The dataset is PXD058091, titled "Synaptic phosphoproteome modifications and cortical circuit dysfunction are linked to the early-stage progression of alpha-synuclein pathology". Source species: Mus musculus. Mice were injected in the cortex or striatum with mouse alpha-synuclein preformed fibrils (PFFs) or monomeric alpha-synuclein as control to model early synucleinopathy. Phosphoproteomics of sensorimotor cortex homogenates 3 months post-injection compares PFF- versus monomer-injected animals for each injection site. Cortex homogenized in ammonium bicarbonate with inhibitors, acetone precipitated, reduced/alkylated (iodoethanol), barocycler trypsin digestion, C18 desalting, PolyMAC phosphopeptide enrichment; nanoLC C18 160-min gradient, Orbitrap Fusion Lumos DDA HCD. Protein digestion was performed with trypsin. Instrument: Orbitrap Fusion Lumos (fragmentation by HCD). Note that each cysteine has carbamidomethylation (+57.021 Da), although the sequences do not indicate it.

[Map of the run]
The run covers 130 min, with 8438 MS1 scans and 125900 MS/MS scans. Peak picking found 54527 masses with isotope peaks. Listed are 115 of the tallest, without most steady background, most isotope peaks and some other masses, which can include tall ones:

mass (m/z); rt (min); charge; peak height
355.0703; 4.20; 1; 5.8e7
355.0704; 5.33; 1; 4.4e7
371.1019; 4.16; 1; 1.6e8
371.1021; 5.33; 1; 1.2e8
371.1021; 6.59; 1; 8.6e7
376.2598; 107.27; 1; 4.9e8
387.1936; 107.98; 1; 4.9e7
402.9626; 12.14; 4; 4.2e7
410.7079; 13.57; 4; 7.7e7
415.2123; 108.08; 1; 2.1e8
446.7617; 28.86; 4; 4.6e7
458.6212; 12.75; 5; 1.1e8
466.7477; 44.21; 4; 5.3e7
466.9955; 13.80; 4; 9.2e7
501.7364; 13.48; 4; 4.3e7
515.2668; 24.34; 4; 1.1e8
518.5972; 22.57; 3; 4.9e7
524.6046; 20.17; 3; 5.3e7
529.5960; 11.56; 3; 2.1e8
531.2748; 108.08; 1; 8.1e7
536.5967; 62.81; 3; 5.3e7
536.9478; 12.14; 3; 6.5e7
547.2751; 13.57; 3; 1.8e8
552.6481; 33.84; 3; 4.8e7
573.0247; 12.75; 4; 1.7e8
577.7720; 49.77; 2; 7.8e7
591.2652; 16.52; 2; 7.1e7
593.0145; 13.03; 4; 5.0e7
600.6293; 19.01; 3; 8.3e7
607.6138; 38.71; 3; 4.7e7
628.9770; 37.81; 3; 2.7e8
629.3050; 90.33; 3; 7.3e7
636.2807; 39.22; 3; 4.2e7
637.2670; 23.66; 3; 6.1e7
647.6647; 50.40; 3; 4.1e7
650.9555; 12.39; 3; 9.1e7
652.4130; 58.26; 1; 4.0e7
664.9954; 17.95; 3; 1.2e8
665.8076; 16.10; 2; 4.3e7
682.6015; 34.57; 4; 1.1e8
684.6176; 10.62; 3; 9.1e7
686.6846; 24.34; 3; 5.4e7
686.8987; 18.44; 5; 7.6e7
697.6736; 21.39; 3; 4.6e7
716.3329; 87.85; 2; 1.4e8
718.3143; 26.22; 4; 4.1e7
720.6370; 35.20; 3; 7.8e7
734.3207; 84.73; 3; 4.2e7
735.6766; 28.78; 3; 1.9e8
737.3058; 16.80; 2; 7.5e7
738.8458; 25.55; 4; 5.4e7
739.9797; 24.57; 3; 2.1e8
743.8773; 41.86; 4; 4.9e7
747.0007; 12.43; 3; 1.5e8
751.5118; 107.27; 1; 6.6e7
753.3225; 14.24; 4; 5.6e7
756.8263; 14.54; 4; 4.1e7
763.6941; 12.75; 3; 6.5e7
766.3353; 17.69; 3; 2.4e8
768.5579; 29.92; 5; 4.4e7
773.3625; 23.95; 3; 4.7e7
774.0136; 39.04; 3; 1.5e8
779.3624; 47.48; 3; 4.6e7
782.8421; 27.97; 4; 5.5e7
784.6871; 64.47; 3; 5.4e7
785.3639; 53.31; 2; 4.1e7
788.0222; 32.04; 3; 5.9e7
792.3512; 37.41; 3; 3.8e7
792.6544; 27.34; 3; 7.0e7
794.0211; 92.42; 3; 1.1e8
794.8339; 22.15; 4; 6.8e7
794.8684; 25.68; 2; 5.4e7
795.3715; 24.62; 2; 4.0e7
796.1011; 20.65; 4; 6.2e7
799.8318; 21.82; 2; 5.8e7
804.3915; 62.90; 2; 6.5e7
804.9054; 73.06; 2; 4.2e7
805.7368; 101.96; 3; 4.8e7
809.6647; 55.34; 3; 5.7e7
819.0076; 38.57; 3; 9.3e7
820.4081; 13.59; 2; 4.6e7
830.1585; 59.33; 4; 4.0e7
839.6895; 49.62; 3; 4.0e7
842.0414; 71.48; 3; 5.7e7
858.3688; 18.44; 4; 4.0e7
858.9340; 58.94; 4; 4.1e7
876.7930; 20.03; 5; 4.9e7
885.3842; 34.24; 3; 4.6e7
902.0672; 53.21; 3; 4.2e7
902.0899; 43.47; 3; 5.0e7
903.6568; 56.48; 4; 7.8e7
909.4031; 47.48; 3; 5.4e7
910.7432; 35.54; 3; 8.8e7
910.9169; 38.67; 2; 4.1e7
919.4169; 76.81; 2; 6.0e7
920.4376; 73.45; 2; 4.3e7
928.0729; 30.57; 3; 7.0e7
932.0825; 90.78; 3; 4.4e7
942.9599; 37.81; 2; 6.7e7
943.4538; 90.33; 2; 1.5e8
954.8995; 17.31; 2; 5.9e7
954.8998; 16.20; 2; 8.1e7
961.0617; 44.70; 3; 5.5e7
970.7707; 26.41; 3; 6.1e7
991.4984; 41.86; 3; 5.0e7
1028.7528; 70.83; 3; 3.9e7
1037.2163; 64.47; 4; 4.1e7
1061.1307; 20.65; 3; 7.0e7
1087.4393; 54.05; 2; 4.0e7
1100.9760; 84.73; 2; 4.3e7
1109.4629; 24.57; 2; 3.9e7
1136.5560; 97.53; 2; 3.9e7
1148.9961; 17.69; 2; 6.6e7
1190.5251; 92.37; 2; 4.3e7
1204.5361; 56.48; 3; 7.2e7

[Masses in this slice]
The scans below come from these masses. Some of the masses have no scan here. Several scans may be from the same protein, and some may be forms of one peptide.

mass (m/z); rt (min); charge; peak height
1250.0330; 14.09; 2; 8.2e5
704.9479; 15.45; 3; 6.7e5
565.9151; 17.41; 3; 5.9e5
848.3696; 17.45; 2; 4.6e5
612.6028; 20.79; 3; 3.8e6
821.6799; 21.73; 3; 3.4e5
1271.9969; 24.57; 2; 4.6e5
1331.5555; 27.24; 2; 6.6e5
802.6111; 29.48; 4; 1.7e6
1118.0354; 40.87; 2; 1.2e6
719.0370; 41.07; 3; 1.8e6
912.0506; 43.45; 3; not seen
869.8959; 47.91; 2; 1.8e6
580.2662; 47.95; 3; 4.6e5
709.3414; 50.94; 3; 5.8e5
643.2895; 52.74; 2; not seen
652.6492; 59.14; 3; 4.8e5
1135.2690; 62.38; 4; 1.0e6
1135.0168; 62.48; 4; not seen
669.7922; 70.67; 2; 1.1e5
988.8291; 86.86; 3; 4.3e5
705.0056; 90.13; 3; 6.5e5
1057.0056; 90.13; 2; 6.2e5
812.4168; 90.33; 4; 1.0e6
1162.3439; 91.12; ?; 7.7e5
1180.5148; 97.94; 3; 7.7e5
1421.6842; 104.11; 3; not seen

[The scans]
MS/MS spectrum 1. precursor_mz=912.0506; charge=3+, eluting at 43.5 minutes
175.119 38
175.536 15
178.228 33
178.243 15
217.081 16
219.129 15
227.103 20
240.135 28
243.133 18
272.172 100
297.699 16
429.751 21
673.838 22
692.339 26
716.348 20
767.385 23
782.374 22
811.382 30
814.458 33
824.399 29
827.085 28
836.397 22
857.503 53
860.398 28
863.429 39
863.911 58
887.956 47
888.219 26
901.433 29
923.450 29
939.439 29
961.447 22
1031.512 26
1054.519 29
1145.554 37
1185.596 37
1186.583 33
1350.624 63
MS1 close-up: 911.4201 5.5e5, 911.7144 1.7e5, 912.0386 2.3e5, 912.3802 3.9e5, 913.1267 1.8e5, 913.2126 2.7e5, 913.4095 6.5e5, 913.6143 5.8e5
Likeliest peptide: no peptide assigned

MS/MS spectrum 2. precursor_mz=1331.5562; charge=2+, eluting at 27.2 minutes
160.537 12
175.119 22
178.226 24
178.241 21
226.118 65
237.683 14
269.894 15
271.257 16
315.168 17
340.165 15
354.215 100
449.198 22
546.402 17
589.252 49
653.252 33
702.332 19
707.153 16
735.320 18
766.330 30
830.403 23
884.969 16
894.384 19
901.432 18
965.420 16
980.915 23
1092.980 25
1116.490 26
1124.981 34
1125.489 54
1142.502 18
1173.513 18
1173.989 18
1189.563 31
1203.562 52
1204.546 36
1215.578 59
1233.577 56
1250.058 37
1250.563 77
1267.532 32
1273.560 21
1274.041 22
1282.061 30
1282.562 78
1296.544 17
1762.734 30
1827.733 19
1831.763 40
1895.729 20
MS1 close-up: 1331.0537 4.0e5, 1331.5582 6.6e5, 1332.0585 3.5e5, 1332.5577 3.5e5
Likeliest peptide: SLNPQKS[Phospho]GEEEDSGSAAQLGM[Oxidation]CNR as its M+1 isotope (fair, 80%)
Source protein: Huntingtin (Htt, P42859), if the peptide is right
Marked peaks: y1+ (175.119), b3+ (315.168), y3+ (449.198), y5-CH4SO+ (589.252), y5+ (653.252), y6-CH4SO+ (702.332), y6+ (766.330), y7+ (894.384), y8-CH4SO+ (901.432), y8+ (965.420), y21-H3PO4++ (1124.981), y21-H3PO4++ 13C (1125.489), y21++ (1173.989), y12+ (1267.532), p-H3PO4++ (1282.061), p-H3PO4++ 13C (1282.562), y17-CH4SO+ (1762.734), b18+ (1895.729)

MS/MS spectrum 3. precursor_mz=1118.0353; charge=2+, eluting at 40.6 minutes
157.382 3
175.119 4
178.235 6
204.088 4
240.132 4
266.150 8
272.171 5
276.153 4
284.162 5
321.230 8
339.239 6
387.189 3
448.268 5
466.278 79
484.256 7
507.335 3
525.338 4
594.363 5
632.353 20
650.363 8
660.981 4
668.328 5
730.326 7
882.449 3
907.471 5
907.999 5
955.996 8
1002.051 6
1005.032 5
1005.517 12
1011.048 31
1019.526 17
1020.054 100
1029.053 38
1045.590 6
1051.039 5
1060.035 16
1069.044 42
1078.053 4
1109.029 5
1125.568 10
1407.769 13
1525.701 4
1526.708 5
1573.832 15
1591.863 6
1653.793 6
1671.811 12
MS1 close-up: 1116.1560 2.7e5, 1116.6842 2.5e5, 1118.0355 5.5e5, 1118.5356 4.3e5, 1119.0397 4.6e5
Likeliest peptide: KPLSVS[Phospho]PSTDGLRSPS[Phospho]PPPR (tentative, 55%); else KPLSVS[Phospho]PSTDGLRS[Phospho]PSPPPR (speculative, 20%); else KPLSVSPSTDGLRS[Phospho]PS[Phospho]PPPR (speculative, 5%)
Source protein: Isoform 2 of Sorbin and SH3 domain-containing protein 2 (Sorbs2, Q3UTJ2-2) (or a close relative), if the peptide is right
Marked peaks (top candidate): y1+ (175.119), y2+ (272.171), b3-H2O+ (321.230), b3+ (339.239), TDGL internal (387.189), y4-H2O+ (448.268), y4+ (466.278), b5+ (525.338), b6-H3PO4+ (594.363), y6-H3PO4+ (632.353), y6+ (730.326), y10-H3PO4+ (1045.590), p-H3PO4++ (1069.044), p-H2O++ (1109.029), b14-H3PO4+ (1407.769), y14-H2O+ (1525.701), y14-NH3+ (1526.708), b16-H3PO4+ (1671.811)

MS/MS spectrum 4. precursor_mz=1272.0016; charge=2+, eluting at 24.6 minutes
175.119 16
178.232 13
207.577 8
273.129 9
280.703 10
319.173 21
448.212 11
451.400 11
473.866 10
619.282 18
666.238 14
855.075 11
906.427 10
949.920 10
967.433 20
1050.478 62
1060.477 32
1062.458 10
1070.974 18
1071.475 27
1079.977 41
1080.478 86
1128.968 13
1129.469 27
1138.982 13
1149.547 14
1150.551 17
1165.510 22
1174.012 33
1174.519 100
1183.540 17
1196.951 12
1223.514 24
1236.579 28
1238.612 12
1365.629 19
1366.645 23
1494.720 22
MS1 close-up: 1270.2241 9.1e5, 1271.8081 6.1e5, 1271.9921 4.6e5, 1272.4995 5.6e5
Likeliest peptide: STPES[Phospho]GES[Phospho]DKESVGSSSLGNEGSR (speculative, 25%); else ST[Phospho]PESGES[Phospho]DKESVGSSSLGNEGSR (speculative, 20%); else S[Phospho]T[Phospho]PESGESDKESVGSSSLGNEGSR (speculative, 15%); else ST[Phospho]PES[Phospho]GESDKESVGSSSLGNEGSR (speculative, 10%)
Source protein: OTU domain-containing protein 7B (Otud7b, B2RUR8), if the peptide is right
Marked peaks (top candidate): y1+ (175.119), y3+ (319.173), y4+ (448.212), y6+ (619.282), y9+ (906.427), y11+ (1050.478), y22-H3PO4++ (1128.968), y22-H3PO4++ 13C (1129.469), y12+ (1149.547), y12+ 13C (1150.551), y13+ (1236.579), y14+ (1365.629), y14+ 13C (1366.645)

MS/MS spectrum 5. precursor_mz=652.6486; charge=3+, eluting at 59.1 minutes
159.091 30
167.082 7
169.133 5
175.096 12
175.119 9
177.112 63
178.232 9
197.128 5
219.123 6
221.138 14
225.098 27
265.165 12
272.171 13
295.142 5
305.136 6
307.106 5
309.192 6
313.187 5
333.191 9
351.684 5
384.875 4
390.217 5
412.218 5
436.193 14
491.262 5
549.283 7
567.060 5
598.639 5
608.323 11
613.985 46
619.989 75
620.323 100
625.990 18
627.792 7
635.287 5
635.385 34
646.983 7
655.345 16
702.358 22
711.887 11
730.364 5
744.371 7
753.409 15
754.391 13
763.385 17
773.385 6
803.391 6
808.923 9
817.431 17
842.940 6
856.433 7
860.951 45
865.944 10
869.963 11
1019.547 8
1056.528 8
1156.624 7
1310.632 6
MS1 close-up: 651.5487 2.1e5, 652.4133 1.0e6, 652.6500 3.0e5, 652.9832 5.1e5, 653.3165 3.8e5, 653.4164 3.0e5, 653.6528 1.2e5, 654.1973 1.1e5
Likeliest peptide: HSQT[Phospho]LPRPWAPGGTGWK (firm, 99%)
Source protein: Dendrin (Ddn, Q80TS7)
Marked peaks: immonium W (159.091), b2+ (225.098), y2+ (333.191), y7++ (351.684), y3+ (390.217), b4-H3PO4+ (436.193), y4+ (491.262), b5-H3PO4+ (549.283), p-H3PO4+++ (619.989), p-H3PO4+++ 13C (620.323), b10++ (627.792), p-NH3+++ (646.983), y12++ (655.345), y7+ (702.358), y13++ (711.887), y14-H3PO4++ (753.409), b15-H3PO4++ (763.385), y8+ (773.385), y15-H3PO4++ (817.431), b16-H3PO4++ (856.433), y16-H3PO4++ (860.951), y10+ (1056.528)

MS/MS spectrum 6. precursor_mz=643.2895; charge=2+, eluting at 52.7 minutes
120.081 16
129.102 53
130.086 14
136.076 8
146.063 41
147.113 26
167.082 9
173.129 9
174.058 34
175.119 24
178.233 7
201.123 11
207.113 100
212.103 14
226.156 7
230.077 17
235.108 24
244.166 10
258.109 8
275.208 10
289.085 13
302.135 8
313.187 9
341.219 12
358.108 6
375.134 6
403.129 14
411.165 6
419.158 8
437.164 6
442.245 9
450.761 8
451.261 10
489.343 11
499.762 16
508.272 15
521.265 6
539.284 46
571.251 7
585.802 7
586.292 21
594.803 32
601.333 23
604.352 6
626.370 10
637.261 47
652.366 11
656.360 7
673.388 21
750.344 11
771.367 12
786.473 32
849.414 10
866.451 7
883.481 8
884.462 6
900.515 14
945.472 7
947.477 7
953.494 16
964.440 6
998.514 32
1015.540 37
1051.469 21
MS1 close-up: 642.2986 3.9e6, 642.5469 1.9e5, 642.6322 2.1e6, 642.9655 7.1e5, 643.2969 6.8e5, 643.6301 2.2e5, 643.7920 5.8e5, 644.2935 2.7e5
Likeliest peptide: SFSDVLPES[Phospho]PK (firm, 99%)
Source protein: GTPase-activating Rap/Ran-GAP domain-like protein 3 (Garnl3, Q3V0G7)
Marked peaks: immonium F (120.081), y1-H2O+ (129.102), y1-NH3+ (130.086), y1+ (147.113), a2+ (207.113), y2-H2O+ (226.156), b2+ (235.108), y2+ (244.166), SDV internal (302.135), y3-H3PO4+ (313.187), y3+ (411.165), b4-H2O+ (419.158), b4+ (437.164), y5-H3PO4+ (539.284), y5+ (637.261), y6-H3PO4+ (652.366), y6+ (750.344), y7+ (849.414), y9-H3PO4+ (953.494), y8+ (964.440), y9+ (1051.469)

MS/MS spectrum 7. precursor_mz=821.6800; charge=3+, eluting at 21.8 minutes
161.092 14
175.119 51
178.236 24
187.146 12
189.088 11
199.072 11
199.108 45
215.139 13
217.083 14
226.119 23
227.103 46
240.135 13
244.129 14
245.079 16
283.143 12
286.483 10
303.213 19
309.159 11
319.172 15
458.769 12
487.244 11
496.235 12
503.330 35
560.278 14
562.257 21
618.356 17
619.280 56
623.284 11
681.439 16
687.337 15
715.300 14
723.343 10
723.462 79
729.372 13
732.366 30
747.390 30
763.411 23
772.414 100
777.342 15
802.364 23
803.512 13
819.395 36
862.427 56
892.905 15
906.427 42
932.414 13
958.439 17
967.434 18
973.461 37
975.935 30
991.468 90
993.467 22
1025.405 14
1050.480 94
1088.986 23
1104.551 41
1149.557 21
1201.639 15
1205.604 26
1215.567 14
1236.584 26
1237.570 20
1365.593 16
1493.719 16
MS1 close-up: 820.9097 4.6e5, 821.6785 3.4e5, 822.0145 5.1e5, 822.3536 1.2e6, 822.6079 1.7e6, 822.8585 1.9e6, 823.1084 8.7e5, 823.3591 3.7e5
Likeliest peptide: STPESGES[Phospho]DKESVGSSSLGNEGSR (fair, 75%); else STPES[Phospho]GESDKESVGSSSLGNEGSR (speculative, 20%)
Source protein: OTU domain-containing protein 7B (Otud7b, B2RUR8)
Marked peaks (top candidate): a2+ (161.092), y1+ (175.119), b2+ (189.088), SVG-H2O internal (226.119), SVG internal (244.129), y3+ (319.172), y5+ (562.257), y6+ (619.280), y7+ (732.366), y8-NH3+ (802.364), y8+ (819.395), y9+ (906.427), y19-H3PO4++ (932.414), y20-H3PO4++ (975.935), y10+ (993.467), y11+ (1050.480), y22-H3PO4++ (1088.986), y12+ (1149.557), y13+ (1236.584), y15+ (1493.719)

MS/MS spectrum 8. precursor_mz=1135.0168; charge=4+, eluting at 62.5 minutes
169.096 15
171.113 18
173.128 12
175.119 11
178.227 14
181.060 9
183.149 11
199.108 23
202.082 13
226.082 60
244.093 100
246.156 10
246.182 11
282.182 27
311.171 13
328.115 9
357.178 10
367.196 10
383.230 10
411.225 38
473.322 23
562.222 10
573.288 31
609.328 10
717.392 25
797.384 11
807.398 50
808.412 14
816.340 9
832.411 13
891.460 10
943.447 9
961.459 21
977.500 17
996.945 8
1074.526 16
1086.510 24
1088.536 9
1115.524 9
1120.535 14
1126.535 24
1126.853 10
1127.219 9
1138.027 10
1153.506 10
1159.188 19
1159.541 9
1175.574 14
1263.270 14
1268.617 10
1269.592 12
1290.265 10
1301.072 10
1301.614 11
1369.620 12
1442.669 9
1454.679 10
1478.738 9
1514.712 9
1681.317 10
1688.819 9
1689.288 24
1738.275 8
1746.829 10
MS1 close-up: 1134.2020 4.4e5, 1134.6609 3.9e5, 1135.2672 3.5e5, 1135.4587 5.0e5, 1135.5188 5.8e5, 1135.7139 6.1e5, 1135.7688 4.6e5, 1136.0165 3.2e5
Likeliest peptide: ENIPT[Phospho]PALEPQTTVIHNPDGNKES[Phospho]TESSNTTIEDEDVKAR (speculative, 15%); else ENIPT[Phospho]PALEPQTTVIHNPDGNKESTES[Phospho]SNTTIEDEDVKAR (speculative, 15%); else ENIPT[Phospho]PALEPQTTVIHNPDGNKESTESS[Phospho]NTTIEDEDVKAR (speculative, 15%); else ENIPT[Phospho]PALEPQTTVIHNPDGNKEST[Phospho]ESSNTTIEDEDVKAR (speculative, 10%)
Source protein: Isoform 4 of Calcium/calmodulin-dependent protein kinase type II subunit delta (Camk2d, Q6PHZ2-5), if the peptide is right
Marked peaks (top candidate): y1+ (175.119), b2-H2O+ (226.082), b2+ (244.093), y2+ (246.156), PAL internal (282.182), b3+ (357.178), PALE internal (411.225), y4+ (473.322), y6+ (717.392), y7+ (832.411), y8-H2O+ (943.447), y8+ (961.459), y18-H3PO4++ (996.945), y9+ (1074.526), y10+ (1175.574), y35+++ (1301.614), b13-H2O+ (1454.679), y30-H2O++ (1689.288), y31-NH3++ (1738.275)

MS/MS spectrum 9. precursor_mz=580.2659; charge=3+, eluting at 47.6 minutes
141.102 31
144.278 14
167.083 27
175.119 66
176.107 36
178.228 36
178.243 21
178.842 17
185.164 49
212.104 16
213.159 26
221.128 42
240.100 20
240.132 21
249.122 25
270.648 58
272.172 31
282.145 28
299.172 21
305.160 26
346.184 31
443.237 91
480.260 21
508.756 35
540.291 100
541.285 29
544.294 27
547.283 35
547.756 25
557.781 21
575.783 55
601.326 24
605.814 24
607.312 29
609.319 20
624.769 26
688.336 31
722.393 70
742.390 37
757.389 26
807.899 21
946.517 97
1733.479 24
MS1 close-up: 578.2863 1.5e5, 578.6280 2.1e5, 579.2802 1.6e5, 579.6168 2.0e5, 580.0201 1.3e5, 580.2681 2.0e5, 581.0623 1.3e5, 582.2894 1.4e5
Likeliest peptide: FTQGLEDQLS[Phospho]PPGNR (firm, 99%)
Source protein: Double zinc ribbon and ankyrin repeat-containing protein 1 (Dzank1, Q8C008)
Marked peaks: y1+ (175.119), a2+ (221.128), b2+ (249.122), y5++ (270.648), QGL internal (299.172), y6-H3PO4++ (305.160), y3+ (346.184), y4+ (443.237), y5+ (540.291), b5+ (547.283), y10-H3PO4++ (547.756), y6-H3PO4+ (609.319), y7-H3PO4+ (722.393)

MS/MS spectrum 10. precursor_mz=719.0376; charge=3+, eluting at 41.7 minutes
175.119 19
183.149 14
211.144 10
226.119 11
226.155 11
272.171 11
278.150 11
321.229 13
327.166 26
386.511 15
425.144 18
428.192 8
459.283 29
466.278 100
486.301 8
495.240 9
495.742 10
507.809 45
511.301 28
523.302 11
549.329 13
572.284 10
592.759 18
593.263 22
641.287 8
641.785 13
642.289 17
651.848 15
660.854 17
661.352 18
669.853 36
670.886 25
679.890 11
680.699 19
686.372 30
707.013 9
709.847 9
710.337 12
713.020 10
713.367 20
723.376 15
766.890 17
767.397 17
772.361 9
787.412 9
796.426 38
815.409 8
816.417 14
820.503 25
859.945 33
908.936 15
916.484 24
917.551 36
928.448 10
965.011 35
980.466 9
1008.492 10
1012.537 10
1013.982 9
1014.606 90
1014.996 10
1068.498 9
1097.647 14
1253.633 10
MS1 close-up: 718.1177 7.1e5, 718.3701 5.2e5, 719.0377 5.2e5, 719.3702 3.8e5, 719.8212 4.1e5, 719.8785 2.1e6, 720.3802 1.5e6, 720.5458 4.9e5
Likeliest peptide: KPLSVSPSTDGLRSPS[Phospho]PPPR (good, 85%); else KPLSVSPSTDGLRS[Phospho]PSPPPR (speculative, 10%)
Source protein: Isoform 2 of Sorbin and SH3 domain-containing protein 2 (Sorbs2, Q3UTJ2-2) (or a close relative)
Marked peaks (top candidate): y1+ (175.119), PL-CO internal (183.149), PL internal (211.144), b2+ (226.155), y2+ (272.171), b3-H2O+ (321.229), y4+ (466.278), y10-H3PO4++ (523.302), y10++ (572.284), b13-H2O++ (660.854), b13-NH3++ (661.352), p-H3PO4+++ (686.372), p-H2O+++ (713.020), p-NH3+++ (713.367), y14-H3PO4++ (723.376), y15-H3PO4++ (766.890), y15-H3PO4++ 13C (767.397), y14++ (772.361), b16-H3PO4++ (796.426), y16-H3PO4++ (816.417), y17-H3PO4++ (859.945), y17++ (908.936), y18-H3PO4++ (916.484), y19-H3PO4++ (965.011), b10+ (1012.537), y19++ (1013.982)

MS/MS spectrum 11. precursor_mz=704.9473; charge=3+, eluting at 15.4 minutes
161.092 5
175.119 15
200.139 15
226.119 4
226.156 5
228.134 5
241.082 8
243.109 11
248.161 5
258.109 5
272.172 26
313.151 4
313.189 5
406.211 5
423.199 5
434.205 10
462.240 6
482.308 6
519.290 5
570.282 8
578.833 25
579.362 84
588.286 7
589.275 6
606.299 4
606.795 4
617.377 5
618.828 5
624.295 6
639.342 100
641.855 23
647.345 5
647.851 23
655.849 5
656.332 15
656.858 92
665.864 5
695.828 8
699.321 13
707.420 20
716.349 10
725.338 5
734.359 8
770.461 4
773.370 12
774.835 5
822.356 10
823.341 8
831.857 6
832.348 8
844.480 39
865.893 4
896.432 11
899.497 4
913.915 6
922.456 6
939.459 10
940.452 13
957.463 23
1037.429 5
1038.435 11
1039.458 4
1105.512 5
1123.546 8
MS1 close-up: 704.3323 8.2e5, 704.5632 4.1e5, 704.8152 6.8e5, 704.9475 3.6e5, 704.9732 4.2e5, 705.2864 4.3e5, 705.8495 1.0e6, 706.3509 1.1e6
Likeliest peptide: no peptide assigned

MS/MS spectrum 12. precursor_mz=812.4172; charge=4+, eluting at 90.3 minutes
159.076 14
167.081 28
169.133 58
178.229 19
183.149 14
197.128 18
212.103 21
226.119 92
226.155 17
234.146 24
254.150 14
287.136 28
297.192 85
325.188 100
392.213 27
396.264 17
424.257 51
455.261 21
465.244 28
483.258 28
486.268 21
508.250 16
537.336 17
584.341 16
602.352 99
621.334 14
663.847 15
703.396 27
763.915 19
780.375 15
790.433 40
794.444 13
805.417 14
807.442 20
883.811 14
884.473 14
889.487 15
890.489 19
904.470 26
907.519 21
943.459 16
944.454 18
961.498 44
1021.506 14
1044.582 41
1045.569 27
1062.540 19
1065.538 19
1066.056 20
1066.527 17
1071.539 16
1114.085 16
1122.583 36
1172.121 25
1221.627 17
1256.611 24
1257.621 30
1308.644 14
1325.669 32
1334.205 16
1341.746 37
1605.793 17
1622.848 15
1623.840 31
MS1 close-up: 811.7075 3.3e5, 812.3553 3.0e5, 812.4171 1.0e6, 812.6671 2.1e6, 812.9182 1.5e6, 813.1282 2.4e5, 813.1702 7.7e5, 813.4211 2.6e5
Likeliest peptide: ASAGPVPGAVVIAEGLHPSLPS[Phospho]PTGNSTPLGTSK (fair, 75%); else ASAGPVPGAVVIAEGLHPS[Phospho]LPSPTGNSTPLGTSK (speculative, 10%)
Source protein: TBC1 domain family member 10B (Tbc1d10b, Q8BHL3)
Marked peaks (top candidate): b2+ (159.076), b3-H2O+ (212.103), AGP internal (226.119), y2+ (234.146), GPV internal (254.150), b4+ (287.136), AGPV internal (325.188), y4+ (392.213), PGAVV internal (424.257), a6+ (455.261), b6-H2O+ (465.244), b6+ (483.258), y6-H2O+ (584.341), y6+ (602.352), y7+ (703.396), b17++ (763.915), y8+ (790.433), b10+ (807.442), y9+ (904.470), y10+ (961.498), y11+ (1062.540), y22-H3PO4++ (1065.538), y14-H3PO4+ (1325.669), y17-H3PO4+ (1622.848)

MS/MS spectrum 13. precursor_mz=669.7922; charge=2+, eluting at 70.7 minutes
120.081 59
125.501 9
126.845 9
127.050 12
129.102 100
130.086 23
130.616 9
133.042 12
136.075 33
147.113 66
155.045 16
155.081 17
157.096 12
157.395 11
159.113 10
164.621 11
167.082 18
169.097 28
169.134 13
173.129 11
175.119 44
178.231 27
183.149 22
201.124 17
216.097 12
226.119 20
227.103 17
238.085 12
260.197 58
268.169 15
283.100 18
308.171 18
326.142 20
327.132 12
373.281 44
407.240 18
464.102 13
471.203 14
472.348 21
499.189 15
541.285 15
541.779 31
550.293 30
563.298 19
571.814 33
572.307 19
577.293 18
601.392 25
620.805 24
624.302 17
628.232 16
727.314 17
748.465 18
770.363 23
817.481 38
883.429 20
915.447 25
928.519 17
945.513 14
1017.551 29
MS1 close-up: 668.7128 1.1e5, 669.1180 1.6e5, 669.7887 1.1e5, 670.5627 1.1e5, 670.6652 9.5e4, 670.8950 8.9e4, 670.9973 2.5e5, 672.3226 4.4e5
Likeliest peptide: AS[Phospho]GQS[Phospho]FEVILK (firm, 99%)
Source protein: Stathmin-3 (Stmn3, O70166)
Marked peaks: immonium F (120.081), y1-H2O+ (129.102), y1-NH3+ (130.086), y1+ (147.113), y2+ (260.197), b4-H3PO4+ (326.142), y3+ (373.281), y4+ (472.348), y5+ (601.392), p-H3PO4++ (620.805), y6+ (748.465), y7-H3PO4+ (817.481)

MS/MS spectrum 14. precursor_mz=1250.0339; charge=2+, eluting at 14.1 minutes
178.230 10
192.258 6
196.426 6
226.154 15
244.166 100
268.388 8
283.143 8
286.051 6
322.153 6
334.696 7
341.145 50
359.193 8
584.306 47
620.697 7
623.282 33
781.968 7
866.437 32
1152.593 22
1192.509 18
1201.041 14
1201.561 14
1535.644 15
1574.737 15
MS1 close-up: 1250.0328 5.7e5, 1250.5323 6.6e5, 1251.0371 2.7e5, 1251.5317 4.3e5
Likeliest peptide: SAQDGNNAS[Phospho]PSHTASQPNAPQDPK (speculative, 35%); else S[Phospho]AQDGNNASPSHTASQPNAPQDPK (speculative, 20%)
Source protein: E3 ubiquitin-protein ligase DZIP3 (Dzip3, Q7TPV2), if the peptide is right
Marked peaks (top candidate): y2-H2O+ (226.154), y2+ (244.166), PSH internal (322.153), PQD internal (341.145), y3+ (359.193), y5+ (584.306), PNAPQD internal (623.282), y8+ (866.437), p-H3PO4++ (1201.041), b16-H3PO4+ (1535.644)

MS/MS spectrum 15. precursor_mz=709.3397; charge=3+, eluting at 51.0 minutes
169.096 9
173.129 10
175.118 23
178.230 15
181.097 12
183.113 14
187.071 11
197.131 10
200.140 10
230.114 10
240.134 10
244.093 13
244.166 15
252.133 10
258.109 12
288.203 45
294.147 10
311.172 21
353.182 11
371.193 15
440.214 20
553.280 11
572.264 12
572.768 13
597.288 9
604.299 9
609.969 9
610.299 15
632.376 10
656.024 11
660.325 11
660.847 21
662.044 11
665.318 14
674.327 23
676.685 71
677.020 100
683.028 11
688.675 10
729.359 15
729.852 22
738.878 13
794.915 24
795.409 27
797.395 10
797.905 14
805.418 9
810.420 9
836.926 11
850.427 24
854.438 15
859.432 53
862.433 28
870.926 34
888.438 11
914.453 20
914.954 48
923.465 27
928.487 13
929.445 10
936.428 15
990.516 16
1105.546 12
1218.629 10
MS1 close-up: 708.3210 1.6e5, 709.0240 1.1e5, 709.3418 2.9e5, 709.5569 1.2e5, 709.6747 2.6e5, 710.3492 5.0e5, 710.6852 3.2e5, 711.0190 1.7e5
Likeliest peptide: S[Phospho]IQEIQELDKDDESLRK (firm, 99%)
Source protein: Rho GDP-dissociation inhibitor 1 (Arhgdia, Q99PT1)
Marked peaks: b2-H3PO4+ (183.113), y3-NH3++ (200.140), b3-H3PO4+ (311.172), IQE-H2O internal (353.182), IQE internal (371.193), b4-H3PO4+ (440.214), y9++ (553.280), y5+ (632.376), p-H3PO4+++ (676.685), p-H3PO4+++ 13C (677.020), y12-H2O++ (729.359), y12-NH3++ (729.852), y13++ (794.915), y14-H2O++ (850.427), y14++ (859.432), y7+ (862.433), y15-H2O++ (914.453), y15-NH3++ (914.954), y15++ (923.465), y8+ (990.516), y9+ (1105.546), y10+ (1218.629)

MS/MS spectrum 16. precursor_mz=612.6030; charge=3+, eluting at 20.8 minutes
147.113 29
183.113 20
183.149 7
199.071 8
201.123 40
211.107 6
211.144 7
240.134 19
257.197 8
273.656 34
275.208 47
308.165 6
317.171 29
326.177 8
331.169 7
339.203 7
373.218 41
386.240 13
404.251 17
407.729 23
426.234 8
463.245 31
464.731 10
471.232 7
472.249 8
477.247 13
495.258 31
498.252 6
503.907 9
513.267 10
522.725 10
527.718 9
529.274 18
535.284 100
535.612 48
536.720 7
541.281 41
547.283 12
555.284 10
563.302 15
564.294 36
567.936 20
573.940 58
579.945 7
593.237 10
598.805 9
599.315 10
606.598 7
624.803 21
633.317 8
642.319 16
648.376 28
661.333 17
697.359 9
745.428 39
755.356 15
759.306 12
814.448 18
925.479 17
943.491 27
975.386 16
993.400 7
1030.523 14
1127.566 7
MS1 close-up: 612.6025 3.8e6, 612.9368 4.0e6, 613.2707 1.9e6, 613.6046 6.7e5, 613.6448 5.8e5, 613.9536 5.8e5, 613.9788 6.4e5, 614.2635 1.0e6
Likeliest peptide: EVKSS[Phospho]PSES[Phospho]PLMEKK (fair, 65%); else EVKS[Phospho]SPSES[Phospho]PLMEKK (speculative, 30%)
Source protein: Sodium-dependent phosphate transporter 1 (Slc20a1, Q61609)
Marked peaks (top candidate): y1+ (147.113), PL-CO internal (183.149), a2+ (201.123), b2-H2O+ (211.107), PL internal (211.144), y2-H2O+ (257.197), y2+ (275.208), b3-H2O+ (339.203), y6++ (373.218), y3-H2O+ (386.240), y3+ (404.251), y7-H3PO4++ (407.729), b4-H2O+ (426.234), y8-H3PO4++ (472.249), b5-H3PO4+ (513.267), y10-H3PO4++ (564.294), p-H3PO4+++ (579.945), b5-H2O+ (593.237), p-H2O+++ (606.598), y5+ (648.376), y6+ (745.428), y13-H3PO4++ (755.356), y7-H3PO4+ (814.448), y8-H3PO4+ (943.491), b9-H3PO4+ (993.400), y9-H3PO4+ (1030.523)

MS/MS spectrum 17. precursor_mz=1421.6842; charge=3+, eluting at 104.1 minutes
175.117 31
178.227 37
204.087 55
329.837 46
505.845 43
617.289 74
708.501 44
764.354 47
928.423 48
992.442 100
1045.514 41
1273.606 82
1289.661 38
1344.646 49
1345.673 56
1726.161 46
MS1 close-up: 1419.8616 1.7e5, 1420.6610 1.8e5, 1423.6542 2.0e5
Likeliest peptide: none found

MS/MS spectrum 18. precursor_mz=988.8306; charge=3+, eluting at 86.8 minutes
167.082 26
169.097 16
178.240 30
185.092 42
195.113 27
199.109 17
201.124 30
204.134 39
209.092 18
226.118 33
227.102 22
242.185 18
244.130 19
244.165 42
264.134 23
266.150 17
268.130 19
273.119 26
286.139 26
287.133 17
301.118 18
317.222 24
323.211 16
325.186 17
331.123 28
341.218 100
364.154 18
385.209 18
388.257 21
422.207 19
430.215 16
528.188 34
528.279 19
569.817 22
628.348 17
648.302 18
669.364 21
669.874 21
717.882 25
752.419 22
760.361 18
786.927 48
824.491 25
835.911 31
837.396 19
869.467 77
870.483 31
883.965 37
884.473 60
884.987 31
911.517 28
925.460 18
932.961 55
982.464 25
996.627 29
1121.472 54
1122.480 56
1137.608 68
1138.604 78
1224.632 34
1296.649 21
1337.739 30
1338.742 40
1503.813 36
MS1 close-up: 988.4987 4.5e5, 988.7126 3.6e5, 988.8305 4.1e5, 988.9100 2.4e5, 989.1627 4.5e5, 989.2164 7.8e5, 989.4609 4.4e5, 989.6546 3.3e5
Likeliest peptide: ASGQSFEVILKS[Phospho]PSDLSPESPVLSSPPK as its M+1 isotope (speculative, 35%); else ASGQS[Phospho]FEVILKSPSDLSPESPVLSSPPK as its M+1 isotope (speculative, 30%); else AS[Phospho]GQSFEVILKSPSDLSPESPVLSSPPK as its M+1 isotope (speculative, 10%); else ASGQSFEVILKSPS[Phospho]DLSPESPVLSSPPK as its M+1 isotope (speculative, 5%)
Source protein: Stathmin-3 (Stmn3, O70166)
Marked peaks (top candidate): y2+ (244.165), y3+ (341.218), y13++ (669.364), y14-H2O++ (717.882), y8+ (824.491), y9+ (911.517), y11+ (1137.608), y11+ 13C (1138.604), y12+ (1224.632), y13+ (1337.739), y13+ 13C (1338.742)

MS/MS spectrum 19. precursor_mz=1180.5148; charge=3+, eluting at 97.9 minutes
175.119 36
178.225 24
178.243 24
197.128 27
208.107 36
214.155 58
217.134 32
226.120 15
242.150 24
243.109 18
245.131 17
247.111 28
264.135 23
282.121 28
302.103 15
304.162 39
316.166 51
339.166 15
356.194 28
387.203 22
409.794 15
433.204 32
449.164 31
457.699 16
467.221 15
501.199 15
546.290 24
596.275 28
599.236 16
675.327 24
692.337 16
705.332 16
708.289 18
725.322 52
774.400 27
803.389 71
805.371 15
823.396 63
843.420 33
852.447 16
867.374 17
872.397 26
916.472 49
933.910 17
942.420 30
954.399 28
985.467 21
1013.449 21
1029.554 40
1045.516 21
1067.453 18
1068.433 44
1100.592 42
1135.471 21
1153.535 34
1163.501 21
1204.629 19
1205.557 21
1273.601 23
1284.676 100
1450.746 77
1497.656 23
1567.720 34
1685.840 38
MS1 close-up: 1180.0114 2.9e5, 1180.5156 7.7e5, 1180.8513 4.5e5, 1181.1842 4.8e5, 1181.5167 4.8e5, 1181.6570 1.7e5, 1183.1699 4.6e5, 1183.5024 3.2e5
Likeliest peptide: SGHLGSGEGGN[Deamidated]GGLPFAACS[Phospho]PPS[Phospho]PSALIQELEER (good, 90%)
Source protein: Leucine zipper putative tumor suppressor 3 (Lzts3, A2AHG0)
Marked peaks: y1+ (175.119), IQ-CO internal (214.155), IQ internal (242.150), b3+ (282.121), y2+ (304.162), PFA internal (316.166), PFAA internal (387.203), y3+ (433.204), y4+ (546.290), b7+ (596.275), y5+ (675.327), b8+ (725.322), y14-H3PO4++ (774.400), y6+ (803.389), y14++ (823.396), y7+ (916.472), b11+ (954.399), y8+ (1029.554), b13+ (1068.433), y9+ (1100.592), b14-H2O+ (1163.501), y11+ (1284.676), y13-H3PO4+ (1450.746), b18+ (1567.720)

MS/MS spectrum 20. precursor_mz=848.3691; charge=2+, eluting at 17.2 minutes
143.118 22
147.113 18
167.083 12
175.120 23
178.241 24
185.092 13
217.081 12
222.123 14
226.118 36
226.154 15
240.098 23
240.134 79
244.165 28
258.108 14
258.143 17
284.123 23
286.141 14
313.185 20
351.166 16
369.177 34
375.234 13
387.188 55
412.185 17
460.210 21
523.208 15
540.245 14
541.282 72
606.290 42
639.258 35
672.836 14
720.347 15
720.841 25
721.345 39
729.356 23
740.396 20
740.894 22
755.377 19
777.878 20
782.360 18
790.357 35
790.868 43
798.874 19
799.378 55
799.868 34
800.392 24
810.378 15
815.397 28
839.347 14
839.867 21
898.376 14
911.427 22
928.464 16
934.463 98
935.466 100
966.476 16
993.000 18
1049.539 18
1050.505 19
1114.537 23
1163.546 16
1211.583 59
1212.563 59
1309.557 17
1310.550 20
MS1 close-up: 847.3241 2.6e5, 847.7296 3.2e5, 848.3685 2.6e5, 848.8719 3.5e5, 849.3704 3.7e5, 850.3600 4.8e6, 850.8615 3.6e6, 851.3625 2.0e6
Likeliest peptide: EKEPGEQASTPMS[Phospho]PK (firm, 99%)
Source protein: Huntingtin (Htt, P42859)
Marked peaks: y1+ (147.113), y2-H2O+ (226.154), b2-H2O+ (240.134), y2+ (244.165), b2+ (258.143), EPG internal (284.123), STP internal (286.141), y3-H3PO4+ (313.185), b3-H2O+ (369.177), b3+ (387.188), PGEQ internal (412.185), y5-H3PO4+ (541.282), y12-H3PO4++ (606.290), y5+ (639.258), y7-H3PO4+ (729.356), p-H3PO4++ (799.378), y8-H3PO4+ (800.392), y8+ (898.376), y9-H3PO4+ (928.464), y12-H3PO4+ (1211.583), y12+ (1309.557), y12+ 13C (1310.550)

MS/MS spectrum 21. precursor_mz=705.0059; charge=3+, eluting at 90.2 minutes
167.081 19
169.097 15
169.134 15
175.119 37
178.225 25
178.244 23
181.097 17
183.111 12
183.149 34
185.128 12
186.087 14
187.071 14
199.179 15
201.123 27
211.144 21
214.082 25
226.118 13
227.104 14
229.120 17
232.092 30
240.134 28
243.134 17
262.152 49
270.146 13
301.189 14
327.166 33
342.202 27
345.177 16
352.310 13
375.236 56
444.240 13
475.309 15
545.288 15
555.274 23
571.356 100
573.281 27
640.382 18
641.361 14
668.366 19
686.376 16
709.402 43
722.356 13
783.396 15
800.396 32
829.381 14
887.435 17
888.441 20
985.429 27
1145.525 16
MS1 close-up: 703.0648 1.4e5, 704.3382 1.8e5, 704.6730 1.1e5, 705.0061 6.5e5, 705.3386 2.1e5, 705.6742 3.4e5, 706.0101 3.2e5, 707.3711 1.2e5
Likeliest peptide: SGSIVELLAGGGSSCS[Phospho]PVLSR (firm, 98%)
Source protein: Huntingtin (Htt, P42859)
Marked peaks: y1+ (175.119), SI-H2O internal (183.111), LA internal (185.128), AGG internal (186.087), SI internal (201.123), b3-H2O+ (214.082), VE internal (229.120), b3+ (232.092), EL internal (243.134), y2+ (262.152), b4-H2O+ (327.166), IVE internal (342.202), b4+ (345.177), y3+ (375.236), b5+ (444.240), b6-H2O+ (555.274), y5+ (571.356), b6+ (573.281), y6-H3PO4+ (640.382), b7-H2O+ (668.366), b7+ (686.376), y7-H3PO4+ (800.396), y8-H3PO4+ (887.435), y8+ (985.429), y12-H3PO4+ (1145.525)

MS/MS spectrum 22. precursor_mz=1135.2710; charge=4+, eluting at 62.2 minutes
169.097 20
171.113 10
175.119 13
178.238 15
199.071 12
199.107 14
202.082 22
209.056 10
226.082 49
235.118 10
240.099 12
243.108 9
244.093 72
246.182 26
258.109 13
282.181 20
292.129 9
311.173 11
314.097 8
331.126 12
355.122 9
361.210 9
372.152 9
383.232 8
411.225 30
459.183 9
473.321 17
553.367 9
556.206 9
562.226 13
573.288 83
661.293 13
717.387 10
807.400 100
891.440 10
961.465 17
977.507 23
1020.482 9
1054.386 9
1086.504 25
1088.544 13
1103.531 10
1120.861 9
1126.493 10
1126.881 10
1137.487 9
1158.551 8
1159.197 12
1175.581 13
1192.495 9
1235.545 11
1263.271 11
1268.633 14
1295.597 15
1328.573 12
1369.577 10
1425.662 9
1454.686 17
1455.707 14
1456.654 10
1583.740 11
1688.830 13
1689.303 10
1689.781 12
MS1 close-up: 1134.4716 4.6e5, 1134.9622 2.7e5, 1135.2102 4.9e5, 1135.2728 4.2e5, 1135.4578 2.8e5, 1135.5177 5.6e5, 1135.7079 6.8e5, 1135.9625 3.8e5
Likeliest peptide: ENIPT[Phospho]PALEPQTTVIHNPDGNKESTES[Phospho]SNTTIEDEDVKAR as its M+1 isotope (speculative, 10%); else ENIPT[Phospho]PALEPQTTVIHNPDGNKESTESS[Phospho]NTTIEDEDVKAR as its M+1 isotope (speculative, 10%); else ENIPT[Phospho]PALEPQTTVIHNPDGNKES[Phospho]TESSNTTIEDEDVKAR as its M+1 isotope (speculative, 5%); else ENIPT[Phospho]PALEPQTT[Phospho]VIHNPDGNKESTESSNTTIEDEDVKAR as its M+1 isotope (speculative, 5%)
Source protein: Isoform 4 of Calcium/calmodulin-dependent protein kinase type II subunit delta (Camk2d, Q6PHZ2-5), if the peptide is right
Marked peaks (top candidate): y1+ (175.119), b2-H2O+ (226.082), b2+ (244.093), PAL internal (282.181), PALE internal (411.225), y4+ (473.321), y6+ (717.387), y8+ (961.465), y10-NH3+ (1158.551), y10+ (1175.581), y28++ (1583.740), y30-NH3++ (1689.781)

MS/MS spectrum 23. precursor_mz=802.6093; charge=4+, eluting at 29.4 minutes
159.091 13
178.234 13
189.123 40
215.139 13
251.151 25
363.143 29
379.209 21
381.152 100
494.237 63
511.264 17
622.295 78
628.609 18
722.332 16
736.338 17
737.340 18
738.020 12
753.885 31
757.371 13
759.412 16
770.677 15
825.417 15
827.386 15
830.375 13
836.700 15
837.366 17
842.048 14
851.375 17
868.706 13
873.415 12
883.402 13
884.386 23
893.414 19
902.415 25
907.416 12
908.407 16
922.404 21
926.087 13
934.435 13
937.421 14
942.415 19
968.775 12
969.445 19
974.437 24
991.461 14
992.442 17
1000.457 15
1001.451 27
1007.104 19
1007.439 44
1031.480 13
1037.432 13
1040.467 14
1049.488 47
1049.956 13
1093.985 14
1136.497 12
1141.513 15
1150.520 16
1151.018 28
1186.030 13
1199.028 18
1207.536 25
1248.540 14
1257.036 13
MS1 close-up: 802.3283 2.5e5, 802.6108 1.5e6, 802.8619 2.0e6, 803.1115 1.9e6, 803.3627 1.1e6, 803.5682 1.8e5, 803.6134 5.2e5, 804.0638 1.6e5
Likeliest peptide: DQHLQPSKDHRTS[Phospho]ASDVDADNNHLGAEVA (tentative, 40%); else DQHLQPSKDHRTSAS[Phospho]DVDADNNHLGAEVA (speculative, 20%); else DQHLQPSKDHRT[Phospho]SASDVDADNNHLGAEVA (speculative, 20%); else DQHLQPS[Phospho]KDHRTSASDVDADNNHLGAEVA (speculative, 10%)
Source protein: Semaphorin-4A (Sema4a, Q62178)
Marked peaks (top candidate): y2+ (189.123), HL internal (251.151), b3-H2O+ (363.143), QHL internal (379.209), b3+ (381.152), b4+ (494.237), b5+ (622.295), b16+++ (628.609), y23+++ (830.375), y18-H3PO4++ (884.386), b16-H3PO4++ (893.414), y9-NH3+ (907.416), b16++ (942.415), b18-H3PO4++ (1000.457), b27+++ (1007.104), b27+++ 13C (1007.439), y28+++ (1031.480), b18-H2O++ (1040.467), b9+ (1049.488), b21-H3PO4++ (1150.520), b21-H3PO4++ 13C (1151.018), y12-H2O+ (1207.536)

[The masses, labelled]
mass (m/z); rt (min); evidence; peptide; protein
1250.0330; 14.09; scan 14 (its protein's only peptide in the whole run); SAQDGNNAS[Phospho]PSHTASQPNAPQDPK (only a guess); Dzip3, if the peptide is right (rests on one peptide)
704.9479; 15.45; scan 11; unknown; -
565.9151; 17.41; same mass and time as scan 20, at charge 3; EKEPGEQASTPMS[Phospho]PK; Htt
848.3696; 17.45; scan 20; EKEPGEQASTPMS[Phospho]PK; Htt
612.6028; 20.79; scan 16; EVKSS[Phospho]PSES[Phospho]PLMEKK (site uncertain); Slc20a1
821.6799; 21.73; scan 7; STPESGES[Phospho]DKESVGSSSLGNEGSR (site uncertain); Otud7b
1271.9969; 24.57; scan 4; STPES[Phospho]GES[Phospho]DKESVGSSSLGNEGSR (only a guess); Otud7b, if the peptide is right
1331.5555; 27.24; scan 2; SLNPQKS[Phospho]GEEEDSGSAAQLGM[Oxidation]CNR as its M+1 isotope (uncertain); Htt, if the peptide is right
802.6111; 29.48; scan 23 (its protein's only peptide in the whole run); DQHLQPSKDHRTS[Phospho]ASDVDADNNHLGAEVA (site uncertain); Sema4a (rests on one peptide)
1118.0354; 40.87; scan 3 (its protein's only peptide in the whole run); KPLSVS[Phospho]PSTDGLRSPS[Phospho]PPPR (uncertain); Sorbs2 (or a close relative), if the peptide is right (rests on one peptide)
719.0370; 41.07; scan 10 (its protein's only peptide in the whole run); KPLSVSPSTDGLRSPS[Phospho]PPPR (site uncertain); Sorbs2 (or a close relative) (rests on one peptide)
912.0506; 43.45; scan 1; unknown; -
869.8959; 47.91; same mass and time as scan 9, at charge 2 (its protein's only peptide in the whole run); FTQGLEDQLS[Phospho]PPGNR; Dzank1 (rests on one peptide)
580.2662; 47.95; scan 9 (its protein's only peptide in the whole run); FTQGLEDQLS[Phospho]PPGNR; Dzank1 (rests on one peptide)
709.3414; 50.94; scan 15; S[Phospho]IQEIQELDKDDESLRK; Arhgdia
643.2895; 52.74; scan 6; SFSDVLPES[Phospho]PK; Garnl3
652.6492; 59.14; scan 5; HSQT[Phospho]LPRPWAPGGTGWK; Ddn
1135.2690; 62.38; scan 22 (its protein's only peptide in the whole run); ENIPT[Phospho]PALEPQTTVIHNPDGNKESTES[Phospho]SNTTIEDEDVKAR as its M+1 isotope (only a guess); Camk2d, if the peptide is right (rests on one peptide)
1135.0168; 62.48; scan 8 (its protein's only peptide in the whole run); ENIPT[Phospho]PALEPQTTVIHNPDGNKES[Phospho]TESSNTTIEDEDVKAR (only a guess); Camk2d, if the peptide is right (rests on one peptide)
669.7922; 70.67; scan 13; AS[Phospho]GQS[Phospho]FEVILK; Stmn3
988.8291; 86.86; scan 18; ASGQSFEVILKS[Phospho]PSDLSPESPVLSSPPK as its M+1 isotope (site uncertain); Stmn3
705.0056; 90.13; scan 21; SGSIVELLAGGGSSCS[Phospho]PVLSR; Htt
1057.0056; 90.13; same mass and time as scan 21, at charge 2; SGSIVELLAGGGSSCS[Phospho]PVLSR; Htt
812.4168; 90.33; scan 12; ASAGPVPGAVVIAEGLHPSLPS[Phospho]PTGNSTPLGTSK (site uncertain); Tbc1d10b
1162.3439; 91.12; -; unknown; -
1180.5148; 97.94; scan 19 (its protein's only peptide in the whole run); SGHLGSGEGGN[Deamidated]GGLPFAACS[Phospho]PPS[Phospho]PSALIQELEER; Lzts3 (rests on one peptide)
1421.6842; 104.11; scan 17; unknown; -

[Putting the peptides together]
- Scans 13 and 18: 2 peptides of Stathmin-3 (Stmn3, O70166). These scans cover residues 49-76 of its 180 residues.
- Scans 20 and 21: 2 peptides of Huntingtin (Htt, P42859). These scans cover residues 396-416 and 1167-1181 of its 3119 residues. Scan 2 may belong here too.